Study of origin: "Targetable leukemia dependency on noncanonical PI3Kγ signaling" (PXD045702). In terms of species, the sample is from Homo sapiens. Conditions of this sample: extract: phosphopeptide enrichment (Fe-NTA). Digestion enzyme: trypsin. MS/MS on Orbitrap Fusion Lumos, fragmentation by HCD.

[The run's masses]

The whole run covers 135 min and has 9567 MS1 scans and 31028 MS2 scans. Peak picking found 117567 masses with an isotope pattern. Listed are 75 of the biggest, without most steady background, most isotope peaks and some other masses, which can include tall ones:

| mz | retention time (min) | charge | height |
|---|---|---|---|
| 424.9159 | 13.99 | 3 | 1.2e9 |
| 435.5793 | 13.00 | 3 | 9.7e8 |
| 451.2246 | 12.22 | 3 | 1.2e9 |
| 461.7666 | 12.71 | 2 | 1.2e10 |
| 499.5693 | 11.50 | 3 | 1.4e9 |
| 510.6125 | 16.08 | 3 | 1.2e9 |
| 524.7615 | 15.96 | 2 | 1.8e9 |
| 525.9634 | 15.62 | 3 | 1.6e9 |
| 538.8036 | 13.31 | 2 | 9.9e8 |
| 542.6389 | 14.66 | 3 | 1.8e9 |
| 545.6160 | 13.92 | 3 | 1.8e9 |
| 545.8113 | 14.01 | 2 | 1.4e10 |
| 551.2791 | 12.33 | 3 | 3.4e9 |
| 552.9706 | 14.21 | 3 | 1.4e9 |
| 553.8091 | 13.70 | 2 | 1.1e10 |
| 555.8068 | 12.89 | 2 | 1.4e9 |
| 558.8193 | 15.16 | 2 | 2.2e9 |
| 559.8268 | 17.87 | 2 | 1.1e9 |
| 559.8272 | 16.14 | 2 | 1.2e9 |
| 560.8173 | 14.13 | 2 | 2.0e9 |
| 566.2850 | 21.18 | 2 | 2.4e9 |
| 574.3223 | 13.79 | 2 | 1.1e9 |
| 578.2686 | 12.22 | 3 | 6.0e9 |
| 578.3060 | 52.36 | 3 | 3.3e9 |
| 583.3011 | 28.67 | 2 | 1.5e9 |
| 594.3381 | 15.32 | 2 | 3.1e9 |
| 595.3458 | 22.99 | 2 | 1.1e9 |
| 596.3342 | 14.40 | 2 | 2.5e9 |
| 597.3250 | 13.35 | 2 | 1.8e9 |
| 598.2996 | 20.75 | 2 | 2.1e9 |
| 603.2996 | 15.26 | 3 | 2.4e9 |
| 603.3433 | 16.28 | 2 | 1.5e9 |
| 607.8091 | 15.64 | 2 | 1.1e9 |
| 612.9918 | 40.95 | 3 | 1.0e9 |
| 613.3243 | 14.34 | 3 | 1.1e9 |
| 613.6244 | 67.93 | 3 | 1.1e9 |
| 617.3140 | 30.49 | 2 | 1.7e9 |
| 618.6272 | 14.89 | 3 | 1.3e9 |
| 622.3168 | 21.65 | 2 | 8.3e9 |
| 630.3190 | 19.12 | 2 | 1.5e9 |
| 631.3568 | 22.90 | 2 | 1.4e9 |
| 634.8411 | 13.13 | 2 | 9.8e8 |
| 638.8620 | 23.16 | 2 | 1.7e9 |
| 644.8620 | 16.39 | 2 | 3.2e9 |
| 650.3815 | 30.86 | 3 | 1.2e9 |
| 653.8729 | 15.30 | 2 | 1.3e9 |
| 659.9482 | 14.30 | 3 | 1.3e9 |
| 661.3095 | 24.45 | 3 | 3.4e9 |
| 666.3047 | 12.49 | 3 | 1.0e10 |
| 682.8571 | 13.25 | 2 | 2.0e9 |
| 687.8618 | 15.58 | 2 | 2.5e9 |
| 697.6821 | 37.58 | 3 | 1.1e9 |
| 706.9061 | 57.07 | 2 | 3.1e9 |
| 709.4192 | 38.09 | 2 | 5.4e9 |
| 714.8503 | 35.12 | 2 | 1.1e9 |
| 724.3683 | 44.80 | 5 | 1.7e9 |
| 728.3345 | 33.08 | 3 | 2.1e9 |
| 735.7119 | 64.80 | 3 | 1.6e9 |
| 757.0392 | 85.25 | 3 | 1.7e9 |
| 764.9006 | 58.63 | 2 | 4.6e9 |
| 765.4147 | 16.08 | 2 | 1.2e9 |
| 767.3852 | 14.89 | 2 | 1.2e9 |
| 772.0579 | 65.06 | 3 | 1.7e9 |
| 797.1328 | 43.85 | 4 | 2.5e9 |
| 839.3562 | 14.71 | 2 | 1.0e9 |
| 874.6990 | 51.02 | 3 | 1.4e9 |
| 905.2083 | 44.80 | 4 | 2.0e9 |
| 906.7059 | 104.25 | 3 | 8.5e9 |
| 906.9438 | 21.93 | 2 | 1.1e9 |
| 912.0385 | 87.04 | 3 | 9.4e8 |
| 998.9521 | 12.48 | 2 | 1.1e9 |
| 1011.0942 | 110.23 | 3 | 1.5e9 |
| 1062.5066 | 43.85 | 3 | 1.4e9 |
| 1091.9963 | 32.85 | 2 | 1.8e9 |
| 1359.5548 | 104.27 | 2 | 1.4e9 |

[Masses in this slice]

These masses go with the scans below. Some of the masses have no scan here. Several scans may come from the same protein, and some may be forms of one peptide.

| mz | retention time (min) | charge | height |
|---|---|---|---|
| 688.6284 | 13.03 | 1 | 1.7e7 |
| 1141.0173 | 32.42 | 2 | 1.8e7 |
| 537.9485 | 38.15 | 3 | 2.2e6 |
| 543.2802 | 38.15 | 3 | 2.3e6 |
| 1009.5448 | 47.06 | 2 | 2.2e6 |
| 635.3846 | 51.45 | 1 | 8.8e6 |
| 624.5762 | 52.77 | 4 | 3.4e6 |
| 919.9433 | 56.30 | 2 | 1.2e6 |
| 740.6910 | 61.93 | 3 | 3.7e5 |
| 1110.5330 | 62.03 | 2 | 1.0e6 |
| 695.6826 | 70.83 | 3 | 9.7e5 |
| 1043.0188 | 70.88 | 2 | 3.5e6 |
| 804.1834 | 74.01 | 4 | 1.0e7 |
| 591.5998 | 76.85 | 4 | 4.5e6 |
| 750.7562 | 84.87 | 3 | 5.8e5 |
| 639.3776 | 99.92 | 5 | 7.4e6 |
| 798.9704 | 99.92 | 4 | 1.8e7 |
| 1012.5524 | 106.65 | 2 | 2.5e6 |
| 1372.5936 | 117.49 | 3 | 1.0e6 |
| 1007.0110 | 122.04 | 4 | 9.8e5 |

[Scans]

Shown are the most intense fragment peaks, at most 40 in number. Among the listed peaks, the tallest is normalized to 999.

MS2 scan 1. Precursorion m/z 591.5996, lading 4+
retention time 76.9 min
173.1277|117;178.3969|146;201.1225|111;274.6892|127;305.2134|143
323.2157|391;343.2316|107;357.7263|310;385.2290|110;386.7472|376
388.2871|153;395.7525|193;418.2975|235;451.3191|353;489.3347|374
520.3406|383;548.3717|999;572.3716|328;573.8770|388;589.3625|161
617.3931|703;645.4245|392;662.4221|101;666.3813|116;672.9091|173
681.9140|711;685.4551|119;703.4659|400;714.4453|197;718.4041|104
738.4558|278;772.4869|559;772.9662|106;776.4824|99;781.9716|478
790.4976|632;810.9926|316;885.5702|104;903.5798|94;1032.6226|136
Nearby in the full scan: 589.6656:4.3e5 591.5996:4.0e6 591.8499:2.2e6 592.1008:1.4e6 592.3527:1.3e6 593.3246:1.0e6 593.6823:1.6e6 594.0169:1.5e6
Rank 1: (+304.21)-IATISLESK(+304.21)S(+79.97)PPK(+304.21)
Estimated confidence: secure, 99%
Protein: Histone-lysine N-methyltransferase, H3 lysine-79 specific (DOT1L, Q8TEK3)
Fragment matches:
173.1277,IS-CO internal
201.1225,IS internal
274.6892,y2^2
305.2134,tag ion
323.2157,y3^2
357.7263,y4-H3PO4^2
418.2975,b1
451.3191,y1
489.3347,b2
520.3406,SK(+304.21) internal
548.3717,y2
572.3716,b3-H2O
573.8770,y5-H3PO4^2
617.3931,y6-H3PO4^2
645.4245,y3
666.3813,y6^2
681.9140,y7-H3PO4^2
685.4551,b4-H2O
703.4659,b4
714.4453,y4-H3PO4
738.4558,y8-H3PO4^2
772.4869,b5-H2O
776.4824,b9^2
781.9716,y9-H3PO4^2
790.4976,b5
810.9926,b10-H3PO4^2
885.5702,b6-H2O
903.5798,b6
1032.6226,b7

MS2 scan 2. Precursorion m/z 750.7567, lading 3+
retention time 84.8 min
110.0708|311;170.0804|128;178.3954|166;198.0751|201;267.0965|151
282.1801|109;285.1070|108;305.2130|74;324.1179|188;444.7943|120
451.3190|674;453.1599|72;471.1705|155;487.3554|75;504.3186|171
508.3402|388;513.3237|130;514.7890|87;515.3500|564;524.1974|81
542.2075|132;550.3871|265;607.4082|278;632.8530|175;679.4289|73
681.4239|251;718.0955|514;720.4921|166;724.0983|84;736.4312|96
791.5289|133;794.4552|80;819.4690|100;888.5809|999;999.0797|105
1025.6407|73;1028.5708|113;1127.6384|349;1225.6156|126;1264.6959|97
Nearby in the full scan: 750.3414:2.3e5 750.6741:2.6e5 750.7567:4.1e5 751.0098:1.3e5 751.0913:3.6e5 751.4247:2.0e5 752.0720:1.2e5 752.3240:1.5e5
Rank 1: (+304.21)-PLPS(+79.97)PSYVHPALVGK(+304.21)
Estimated confidence: secure, 98%
Protein: BAH and coiled-coil domain-containing protein 1 (BAHCC1, Q9P281)
Fragment matches:
110.0708,imm(H)
282.1801,PAL internal
305.2130,tag ion
444.7943,y6^2
451.3190,y1
487.3554,a2
508.3402,y2
513.3237,y7^2
515.3500,b2
607.4082,y3
632.8530,b9-H3PO4^2
681.4239,b4-H3PO4
718.0955,prec-H3PO4^3
720.4921,y4
736.4312,y11^2
791.5289,y5
819.4690,y13-H3PO4^2
888.5809,y6
1025.6407,y7
1028.5708,b7-H3PO4
1127.6384,b8-H3PO4
1225.6156,b8
1264.6959,b9-H3PO4

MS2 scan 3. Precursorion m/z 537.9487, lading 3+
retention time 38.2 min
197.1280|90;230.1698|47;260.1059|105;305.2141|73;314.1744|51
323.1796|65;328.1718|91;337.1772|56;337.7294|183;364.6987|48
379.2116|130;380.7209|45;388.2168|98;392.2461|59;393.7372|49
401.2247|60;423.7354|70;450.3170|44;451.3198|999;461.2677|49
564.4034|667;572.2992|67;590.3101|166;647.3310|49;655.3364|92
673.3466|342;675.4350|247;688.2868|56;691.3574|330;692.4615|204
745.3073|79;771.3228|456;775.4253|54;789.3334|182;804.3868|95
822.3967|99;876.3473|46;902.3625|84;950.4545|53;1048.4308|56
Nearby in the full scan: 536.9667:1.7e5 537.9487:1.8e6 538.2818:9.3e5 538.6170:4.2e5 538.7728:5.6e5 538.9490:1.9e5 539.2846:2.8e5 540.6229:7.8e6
Rank 1: (+304.21)-SS(+79.97)ETMQLK(+304.21)
Estimated confidence: probable, 95%
Protein: Y+L amino acid transporter 2 (SLC7A6, Q92536)
Fragment matches:
260.1059,MQ internal
305.2141,tag ion
392.2461,b1
451.3198,y1
461.2677,b2-H3PO4
564.4034,y2
590.3101,b3-H3PO4
675.4350,y3-NH3
688.2868,b3
691.3574,b4-H3PO4
692.4615,y3
771.3228,b4-H2O
789.3334,b4
822.3967,b5-H3PO4
902.3625,b5-H2O
950.4545,b6-H3PO4
1048.4308,b6

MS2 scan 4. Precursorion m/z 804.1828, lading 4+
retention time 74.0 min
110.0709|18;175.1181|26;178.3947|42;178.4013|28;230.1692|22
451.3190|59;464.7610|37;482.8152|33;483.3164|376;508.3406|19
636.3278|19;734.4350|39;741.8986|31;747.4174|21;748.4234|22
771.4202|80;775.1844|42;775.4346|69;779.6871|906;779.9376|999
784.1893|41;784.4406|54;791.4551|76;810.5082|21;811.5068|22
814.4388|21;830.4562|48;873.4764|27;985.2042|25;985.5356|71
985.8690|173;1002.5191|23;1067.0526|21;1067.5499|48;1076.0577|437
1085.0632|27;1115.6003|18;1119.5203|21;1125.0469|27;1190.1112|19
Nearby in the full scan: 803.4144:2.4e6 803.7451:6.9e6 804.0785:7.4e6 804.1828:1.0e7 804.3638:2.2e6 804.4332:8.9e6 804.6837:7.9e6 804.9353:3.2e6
Rank 1: (+304.21)-K(+304.21)LDPAQSAS(+79.97)RENLLEEQGSIALR
Estimated confidence: uncertain, 50%
Next best: (+304.21)-K(+304.21)LDPAQS(+79.97)ASRENLLEEQGSIALR, outside chance, 35%
Too few site-determining ions to place the modification firmly.
Protein: Spectrin alpha chain, non-erythrocytic 1 (SPTAN1, Q13813)
Fragment matches, taking the likeliest candidate:
175.1181,y1
483.3164,b3^2
779.6871,prec-H3PO4^4
779.9376,prec-H3PO4^4 13C
814.4388,y14^2
873.4764,y8
1002.5191,y9
1076.0577,y20-H3PO4^2
1115.6003,y10
1125.0469,y20^2
1190.1112,y22-H3PO4^2

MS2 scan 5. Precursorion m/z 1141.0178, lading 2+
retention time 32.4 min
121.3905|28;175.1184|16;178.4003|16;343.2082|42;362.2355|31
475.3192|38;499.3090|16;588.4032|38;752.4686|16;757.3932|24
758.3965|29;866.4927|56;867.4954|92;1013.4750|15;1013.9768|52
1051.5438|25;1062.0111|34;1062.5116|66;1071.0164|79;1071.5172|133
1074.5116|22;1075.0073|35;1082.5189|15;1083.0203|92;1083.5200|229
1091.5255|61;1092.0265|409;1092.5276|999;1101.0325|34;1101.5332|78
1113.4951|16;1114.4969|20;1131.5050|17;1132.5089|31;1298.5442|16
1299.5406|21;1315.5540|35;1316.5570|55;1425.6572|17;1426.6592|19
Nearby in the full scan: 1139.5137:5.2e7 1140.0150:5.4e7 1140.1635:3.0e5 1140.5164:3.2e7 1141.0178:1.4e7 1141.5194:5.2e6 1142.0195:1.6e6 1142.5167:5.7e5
Rank 1: no confident match

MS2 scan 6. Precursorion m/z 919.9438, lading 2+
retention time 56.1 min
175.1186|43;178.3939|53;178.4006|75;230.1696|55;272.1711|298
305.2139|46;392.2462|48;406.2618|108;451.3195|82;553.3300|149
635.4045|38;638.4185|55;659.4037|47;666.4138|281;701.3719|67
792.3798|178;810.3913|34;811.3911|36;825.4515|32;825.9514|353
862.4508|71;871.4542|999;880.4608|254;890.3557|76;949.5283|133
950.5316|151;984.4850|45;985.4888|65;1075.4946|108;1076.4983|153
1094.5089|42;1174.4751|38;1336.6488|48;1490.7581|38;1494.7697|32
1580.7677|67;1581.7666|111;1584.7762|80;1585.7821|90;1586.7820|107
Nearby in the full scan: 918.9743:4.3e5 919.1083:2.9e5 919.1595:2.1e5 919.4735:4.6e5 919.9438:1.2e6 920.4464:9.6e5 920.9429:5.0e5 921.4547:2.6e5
Rank 1: (+304.21)-TFLPGEPPPC(+57.02)S(+79.97)PR
Estimated confidence: secure, 99%
Protein: BAH and coiled-coil domain-containing protein 1 (BAHCC1, Q9P281)
Fragment matches:
175.1186,y1
272.1711,y2
305.2139,tag ion
406.2618,b1
553.3300,b2
638.4185,a3
666.4138,b3
792.3798,y7-H3PO4
890.3557,y7
949.5283,b6
950.5316,b6 13C
1075.4946,y10-H3PO4

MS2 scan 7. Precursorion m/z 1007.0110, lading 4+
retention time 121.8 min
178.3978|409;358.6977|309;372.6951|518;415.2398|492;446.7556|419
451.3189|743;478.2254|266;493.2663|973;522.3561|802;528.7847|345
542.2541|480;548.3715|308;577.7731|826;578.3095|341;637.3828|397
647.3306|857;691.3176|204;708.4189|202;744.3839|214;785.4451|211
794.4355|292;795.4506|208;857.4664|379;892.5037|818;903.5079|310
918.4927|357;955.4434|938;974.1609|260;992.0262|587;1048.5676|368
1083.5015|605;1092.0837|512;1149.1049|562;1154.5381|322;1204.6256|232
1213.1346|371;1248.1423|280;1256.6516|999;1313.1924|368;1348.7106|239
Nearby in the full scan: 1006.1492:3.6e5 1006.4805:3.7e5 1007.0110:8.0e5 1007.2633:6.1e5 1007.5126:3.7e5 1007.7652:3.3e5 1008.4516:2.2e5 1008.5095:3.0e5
Rank 1: (+304.21)-SADS(+79.97)PLQASSALSQNSLFTFRPALEEPSADAK(+304.21) as its M+1 isotope
Estimated confidence: secure, 99%
Protein: Histone-lysine N-methyltransferase, H3 lysine-79 specific (DOT1L, Q8TEK3)
Fragment matches:
446.7556,y6^2
451.3189,y1
522.3561,y2
578.3095,b3
637.3828,y3
647.3306,b4-H3PO4
708.4189,y4
744.3839,b5-H3PO4
794.4355,y12^2
795.4506,y5
857.4664,b6-H3PO4
892.5037,y6
918.4927,y14^2
955.4434,b6
992.0262,y15^2
1048.5676,y16^2
1083.5015,b7
1092.0837,y17^2
1149.1049,y18^2
1154.5381,b8
1204.6256,y19-NH3^2
1213.1346,y19^2
1248.1423,b21-H3PO4^2
1256.6516,y20^2
1313.1924,y21^2
1348.7106,y22^2

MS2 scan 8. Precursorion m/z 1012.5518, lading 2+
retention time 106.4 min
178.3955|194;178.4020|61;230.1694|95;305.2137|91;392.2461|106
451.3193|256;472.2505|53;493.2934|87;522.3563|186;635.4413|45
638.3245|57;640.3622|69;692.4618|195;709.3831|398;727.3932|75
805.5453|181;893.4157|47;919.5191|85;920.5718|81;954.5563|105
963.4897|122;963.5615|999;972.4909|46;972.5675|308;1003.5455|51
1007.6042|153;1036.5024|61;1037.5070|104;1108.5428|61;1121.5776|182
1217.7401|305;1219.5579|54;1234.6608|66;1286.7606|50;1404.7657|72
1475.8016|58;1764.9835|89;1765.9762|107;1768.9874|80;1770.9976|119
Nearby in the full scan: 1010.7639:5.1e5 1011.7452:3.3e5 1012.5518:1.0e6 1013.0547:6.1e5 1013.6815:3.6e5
Rank 1: (+304.21)-STFS(+79.97)PISDIGLAK(+304.21)
Estimated confidence: secure, 99%
Protein: Histone-lysine N-methyltransferase, H3 lysine-79 specific (DOT1L, Q8TEK3)
Fragment matches:
305.2137,tag ion
392.2461,b1
451.3193,y1
493.2934,b2
522.3563,y2
635.4413,y3
640.3622,b3
692.4618,y4
709.3831,b4-H3PO4
805.5453,y5
919.5191,b6-H3PO4
920.5718,y6
963.5615,prec-H3PO4^2
1003.5455,prec-H2O^2
1007.6042,y7
1121.5776,b8-H3PO4
1217.7401,y9
1219.5579,b8
1234.6608,b9-H3PO4
1286.7606,y10-H3PO4
1404.7657,b11-H3PO4
1475.8016,b12-H3PO4

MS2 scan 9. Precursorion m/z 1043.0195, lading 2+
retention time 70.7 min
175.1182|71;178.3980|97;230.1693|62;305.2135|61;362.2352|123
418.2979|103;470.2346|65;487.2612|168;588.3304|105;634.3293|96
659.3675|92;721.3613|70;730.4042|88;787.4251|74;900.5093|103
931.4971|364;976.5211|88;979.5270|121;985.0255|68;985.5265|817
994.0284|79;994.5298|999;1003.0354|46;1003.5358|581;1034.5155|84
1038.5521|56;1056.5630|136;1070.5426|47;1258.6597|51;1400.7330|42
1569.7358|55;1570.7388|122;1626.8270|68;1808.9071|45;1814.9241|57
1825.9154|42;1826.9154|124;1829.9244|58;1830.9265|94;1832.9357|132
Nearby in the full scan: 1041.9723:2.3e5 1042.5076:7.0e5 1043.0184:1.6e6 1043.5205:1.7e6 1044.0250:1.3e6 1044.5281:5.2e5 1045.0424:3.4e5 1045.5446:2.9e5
Rank 1: (+304.21)-GPEAAGLSS(+79.97)PLSFPSQR
Estimated confidence: probable, 85%
Next best: (+304.21)-GPEAAGLS(+79.97)SPLSFPSQR, outside chance, 10%
Too few site-determining ions to place the modification firmly.
Protein: Histone-lysine N-methyltransferase, H3 lysine-79 specific (DOT1L, Q8TEK3)
Fragment matches, taking the likeliest candidate:
175.1182,y1
305.2135,tag ion
362.2352,b1
470.2346,y4-NH3
487.2612,y4
588.3304,b3
634.3293,y5
659.3675,b4
721.3613,y6
730.4042,b5
787.4251,b6
900.5093,b7
931.4971,y8
994.0284,prec-H3PO4^2
1056.5630,b9-H3PO4

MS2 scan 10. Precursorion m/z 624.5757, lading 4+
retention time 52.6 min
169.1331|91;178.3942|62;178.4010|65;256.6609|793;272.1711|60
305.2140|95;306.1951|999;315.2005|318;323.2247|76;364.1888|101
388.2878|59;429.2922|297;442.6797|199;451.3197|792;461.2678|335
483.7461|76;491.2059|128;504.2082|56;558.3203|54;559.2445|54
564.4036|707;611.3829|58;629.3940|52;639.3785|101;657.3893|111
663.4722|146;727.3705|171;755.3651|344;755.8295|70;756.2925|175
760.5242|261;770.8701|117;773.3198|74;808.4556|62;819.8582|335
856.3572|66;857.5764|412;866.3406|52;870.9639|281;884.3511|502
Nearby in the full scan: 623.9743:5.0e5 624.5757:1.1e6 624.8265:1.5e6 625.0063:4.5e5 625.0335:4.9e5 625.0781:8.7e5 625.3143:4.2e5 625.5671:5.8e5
Rank 1: (+304.21)-SS(+79.97)PVPYQDHDQPPVLK(+304.21)
Estimated confidence: favoured, 80%
Next best: (+304.21)-S(+79.97)SPVPYQDHDQPPVLK(+304.21), outside chance, 20%
Too few site-determining ions to place the modification firmly.
Protein: Histone-lysine N-methyltransferase, H3 lysine-79 specific (DOT1L, Q8TEK3)
Fragment matches, taking the likeliest candidate:
305.2140,tag ion
429.2922,y5^2
451.3197,y1
461.2678,b2-H3PO4
504.2082,PYQD internal
558.3203,b3-H3PO4
559.2445,b2
564.4036,y2
657.3893,b4-H3PO4
663.4722,y3
727.3705,a4
755.3651,b4
755.8295,b10^2
756.2925,PYQDHD internal
760.5242,y4
770.8701,b11-H3PO4^2
819.8582,b11^2
857.5764,y5
870.9639,y12^2

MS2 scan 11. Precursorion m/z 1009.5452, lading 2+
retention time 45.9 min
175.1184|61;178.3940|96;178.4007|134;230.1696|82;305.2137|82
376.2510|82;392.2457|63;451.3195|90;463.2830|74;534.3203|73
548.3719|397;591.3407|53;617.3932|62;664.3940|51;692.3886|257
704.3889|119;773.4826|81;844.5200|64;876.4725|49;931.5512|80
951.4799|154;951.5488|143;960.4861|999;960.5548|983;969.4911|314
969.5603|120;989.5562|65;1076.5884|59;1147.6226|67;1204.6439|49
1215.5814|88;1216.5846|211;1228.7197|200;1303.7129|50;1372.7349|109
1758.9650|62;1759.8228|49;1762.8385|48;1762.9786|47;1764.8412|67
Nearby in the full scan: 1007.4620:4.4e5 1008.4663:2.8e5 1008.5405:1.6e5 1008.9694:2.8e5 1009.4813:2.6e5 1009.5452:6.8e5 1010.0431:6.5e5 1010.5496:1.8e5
Rank 1: (+304.21)-ASAGTPSLSAGVS(+79.97)PK(+304.21)
Estimated confidence: secure, 99%
Protein: Histone-lysine N-methyltransferase, H3 lysine-79 specific (DOT1L, Q8TEK3)
Fragment matches:
305.2137,tag ion
376.2510,b1
451.3195,y1
463.2830,b2
534.3203,b3
548.3719,y2
591.3407,b4
617.3932,y3-H3PO4
664.3940,a5
692.3886,b5
773.4826,y5-H3PO4
844.5200,y6-H3PO4
876.4725,b7
931.5512,y7-H3PO4
960.5548,prec-H3PO4^2
989.5562,b8
1076.5884,b9
1147.6226,b10
1204.6439,b11
1228.7197,y10-H3PO4
1303.7129,b12
1372.7349,b13-H3PO4

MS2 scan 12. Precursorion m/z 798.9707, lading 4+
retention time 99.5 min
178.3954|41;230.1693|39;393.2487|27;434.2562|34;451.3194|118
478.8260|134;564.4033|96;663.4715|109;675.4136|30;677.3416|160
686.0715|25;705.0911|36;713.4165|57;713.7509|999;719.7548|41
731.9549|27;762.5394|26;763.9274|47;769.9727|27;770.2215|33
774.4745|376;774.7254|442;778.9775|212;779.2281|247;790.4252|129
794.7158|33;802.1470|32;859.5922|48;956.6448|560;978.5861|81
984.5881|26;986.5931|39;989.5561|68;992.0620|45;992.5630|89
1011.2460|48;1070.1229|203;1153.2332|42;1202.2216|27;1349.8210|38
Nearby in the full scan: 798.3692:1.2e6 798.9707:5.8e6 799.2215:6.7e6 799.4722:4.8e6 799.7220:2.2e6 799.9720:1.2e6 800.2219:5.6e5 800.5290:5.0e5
Rank 1: (+304.21)-EQDLPLAEAVRPK(+304.21)T(+79.97)PPVVIK(+304.21)
Estimated confidence: secure, 99%
Protein: Synapse-associated protein 1 (SYAP1, Q96A49)
Fragment matches:
393.2487,PPVV internal
434.2562,b1
451.3194,y1
478.8260,y6^2
564.4033,y2
663.4715,y3
677.3416,b3
686.0715,b13^3
762.5394,y4
763.9274,b11^2
774.4745,prec-H3PO4^4
774.7254,prec-H3PO4^4 13C
790.4252,b4
794.7158,prec-NH3^4
859.5922,y5
956.6448,y6
1070.1229,b14-H3PO4^2
1153.2332,y16-H3PO4^2
1202.2216,y16^2

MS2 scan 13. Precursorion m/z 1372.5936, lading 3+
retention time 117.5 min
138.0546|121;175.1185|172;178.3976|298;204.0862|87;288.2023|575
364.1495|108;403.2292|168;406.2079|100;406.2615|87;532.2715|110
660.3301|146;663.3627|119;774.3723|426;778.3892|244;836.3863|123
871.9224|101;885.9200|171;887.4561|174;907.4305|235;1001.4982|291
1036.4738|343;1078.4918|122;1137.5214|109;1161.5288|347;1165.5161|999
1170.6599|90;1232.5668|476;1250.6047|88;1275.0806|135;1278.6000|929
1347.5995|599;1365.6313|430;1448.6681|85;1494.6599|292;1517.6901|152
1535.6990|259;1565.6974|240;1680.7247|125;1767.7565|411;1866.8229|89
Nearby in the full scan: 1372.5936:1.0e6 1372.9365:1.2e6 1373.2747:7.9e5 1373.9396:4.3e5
Rank 1: (+304.21)-TQEDEEEISTS(+79.97)PGVSEFVSDAFDAC(+57.02)NLNQEDLR
Estimated confidence: favoured, 70%
Next best: (+304.21)-TQEDEEEISTSPGVS(+79.97)EFVSDAFDAC(+57.02)NLNQEDLR, outside chance, 15%
Too few site-determining ions to place the modification firmly.
Protein: Synapse-associated protein 1 (SYAP1, Q96A49)
Fragment matches, taking the likeliest candidate:
175.1185,y1
288.2023,y2
364.1495,SEF internal
403.2292,y3
406.2615,b1
532.2715,y4
660.3301,y5
663.3627,b3
774.3723,y6
778.3892,b4
887.4561,y7
907.4305,b5
1001.4982,y8
1036.4738,b6
1137.5214,a7
1161.5288,y9
1165.5161,b7
1232.5668,y10
1250.6047,a8
1278.6000,b8
1347.5995,y11
1365.6313,b9
1448.6681,b10-H2O
1494.6599,y12
1535.6990,b11-H3PO4
1565.6974,y13
1680.7247,y14
1767.7565,y15
1866.8229,y16

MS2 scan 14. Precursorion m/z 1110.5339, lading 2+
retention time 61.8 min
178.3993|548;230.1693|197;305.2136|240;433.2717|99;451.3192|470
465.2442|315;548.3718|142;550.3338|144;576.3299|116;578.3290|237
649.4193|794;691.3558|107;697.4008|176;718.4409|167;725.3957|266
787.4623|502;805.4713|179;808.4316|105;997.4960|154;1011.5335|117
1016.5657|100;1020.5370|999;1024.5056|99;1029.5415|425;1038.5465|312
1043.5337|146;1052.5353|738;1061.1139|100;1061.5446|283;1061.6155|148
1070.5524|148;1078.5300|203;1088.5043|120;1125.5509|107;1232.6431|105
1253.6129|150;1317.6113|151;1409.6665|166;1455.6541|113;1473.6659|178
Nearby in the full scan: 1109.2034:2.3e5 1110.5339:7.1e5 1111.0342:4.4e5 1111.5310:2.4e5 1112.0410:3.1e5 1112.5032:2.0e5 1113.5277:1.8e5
Rank 1: (+304.21)-C(+57.02)IFM(+15.99)SETQSS(+79.97)PTK(+304.21)
Estimated confidence: secure, 98%
Protein: E3 SUMO-protein ligase PIAS2 (PIAS2, O75928)
Fragment matches:
305.2136,tag ion
451.3192,y1
465.2442,b1
550.3338,a2
578.3290,b2
649.4193,y3
697.4008,a3
718.4409,y4-H3PO4
725.3957,b3
805.4713,y5-H3PO4
808.4316,b4-CH4SO
1024.5056,b6-CH4SO
1061.5446,prec-H3PO4^2
1078.5300,prec-CH4SO^2
1088.5043,b6
1125.5509,b7-CH4SO
1253.6129,b8-CH4SO
1317.6113,b8
1473.6659,b10-H3PO4

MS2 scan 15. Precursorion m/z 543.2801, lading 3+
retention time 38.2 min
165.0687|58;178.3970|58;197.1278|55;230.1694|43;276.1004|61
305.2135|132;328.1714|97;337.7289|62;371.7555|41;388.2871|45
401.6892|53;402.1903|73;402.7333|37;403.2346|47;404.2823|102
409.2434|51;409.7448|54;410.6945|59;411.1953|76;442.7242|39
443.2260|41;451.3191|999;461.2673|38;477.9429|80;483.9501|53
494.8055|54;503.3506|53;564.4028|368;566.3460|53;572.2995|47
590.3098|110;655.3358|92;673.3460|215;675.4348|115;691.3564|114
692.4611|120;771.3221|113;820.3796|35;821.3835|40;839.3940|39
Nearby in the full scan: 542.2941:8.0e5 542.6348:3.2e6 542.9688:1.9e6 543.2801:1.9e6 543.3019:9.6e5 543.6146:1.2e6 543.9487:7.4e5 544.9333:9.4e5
Rank 1: (+304.21)-S(+79.97)SETM(+15.99)QLK(+304.21)
Estimated confidence: uncertain, 50%
Next best: (+304.21)-SS(+79.97)ETM(+15.99)QLK(+304.21), uncertain, 50%
Too few site-determining ions to place the modification firmly.
Protein: Y+L amino acid transporter 2 (SLC7A6, Q92536)
Fragment matches, taking the likeliest candidate:
276.1004,M(+15.99)Q internal
305.2135,tag ion
451.3191,y1
461.2673,b2-H3PO4
564.4028,y2
590.3098,b3-H3PO4
675.4348,y3-NH3
691.3564,b4-H3PO4
692.4611,y3
771.3221,b4-H2O

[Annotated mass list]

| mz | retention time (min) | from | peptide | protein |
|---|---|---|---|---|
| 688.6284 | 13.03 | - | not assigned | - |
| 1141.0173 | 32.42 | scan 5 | not assigned | - |
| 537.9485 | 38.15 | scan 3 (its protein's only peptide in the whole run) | (+304.21)-SS(+79.97)ETMQLK(+304.21) | SLC7A6 (rests on one peptide) |
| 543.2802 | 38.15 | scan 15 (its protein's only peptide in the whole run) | (+304.21)-S(+79.97)SETM(+15.99)QLK(+304.21) (site uncertain) | SLC7A6 (rests on one peptide) |
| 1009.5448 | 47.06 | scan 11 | (+304.21)-ASAGTPSLSAGVS(+79.97)PK(+304.21) | DOT1L |
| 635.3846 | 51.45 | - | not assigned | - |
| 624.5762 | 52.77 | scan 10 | (+304.21)-SS(+79.97)PVPYQDHDQPPVLK(+304.21) (site uncertain) | DOT1L |
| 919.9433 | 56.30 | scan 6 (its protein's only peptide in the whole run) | (+304.21)-TFLPGEPPPC(+57.02)S(+79.97)PR | BAHCC1 (rests on one peptide) |
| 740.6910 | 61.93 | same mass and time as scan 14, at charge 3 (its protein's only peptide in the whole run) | (+304.21)-C(+57.02)IFM(+15.99)SETQSS(+79.97)PTK(+304.21) | PIAS2 (rests on one peptide) |
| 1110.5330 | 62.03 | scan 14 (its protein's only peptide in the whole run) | (+304.21)-C(+57.02)IFM(+15.99)SETQSS(+79.97)PTK(+304.21) | PIAS2 (rests on one peptide) |
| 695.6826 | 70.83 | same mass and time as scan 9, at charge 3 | (+304.21)-GPEAAGLSS(+79.97)PLSFPSQR (site uncertain) | DOT1L |
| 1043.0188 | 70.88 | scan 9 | (+304.21)-GPEAAGLSS(+79.97)PLSFPSQR (site uncertain) | DOT1L |
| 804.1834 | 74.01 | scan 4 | (+304.21)-K(+304.21)LDPAQSAS(+79.97)RENLLEEQGSIALR (site uncertain) | SPTAN1 |
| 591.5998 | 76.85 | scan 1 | (+304.21)-IATISLESK(+304.21)S(+79.97)PPK(+304.21) | DOT1L |
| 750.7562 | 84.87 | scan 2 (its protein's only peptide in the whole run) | (+304.21)-PLPS(+79.97)PSYVHPALVGK(+304.21) | BAHCC1 (rests on one peptide) |
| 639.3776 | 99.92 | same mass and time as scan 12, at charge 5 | (+304.21)-EQDLPLAEAVRPK(+304.21)T(+79.97)PPVVIK(+304.21) | SYAP1 |
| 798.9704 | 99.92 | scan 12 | (+304.21)-EQDLPLAEAVRPK(+304.21)T(+79.97)PPVVIK(+304.21) | SYAP1 |
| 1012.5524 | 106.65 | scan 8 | (+304.21)-STFS(+79.97)PISDIGLAK(+304.21) | DOT1L |
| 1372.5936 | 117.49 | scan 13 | (+304.21)-TQEDEEEISTS(+79.97)PGVSEFVSDAFDAC(+57.02)NLNQEDLR (site uncertain) | SYAP1 |
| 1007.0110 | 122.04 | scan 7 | (+304.21)-SADS(+79.97)PLQASSALSQNSLFTFRPALEEPSADAK(+304.21) as its M+1 isotope | DOT1L |

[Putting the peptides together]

- Scans 1, 7, 8, 9, 10 and 11: 6 peptides of Histone-lysine N-methyltransferase, H3 lysine-79 specific (DOT1L, Q8TEK3). These scans cover residues 1092-1106, 1152-1167, 1204-1216, 1243-1287 and 1341-1357 of its 1537 residues.
- Scans 2 and 6: 2 peptides of BAH and coiled-coil domain-containing protein 1 (BAHCC1, Q9P281). These scans cover residues 1131-1143 and 2271-2285 of its 2639 residues.
- Scans 12 and 13: 2 peptides of Synapse-associated protein 1 (SYAP1, Q96A49). These scans cover residues 235-254 and 259-291 of its 352 residues.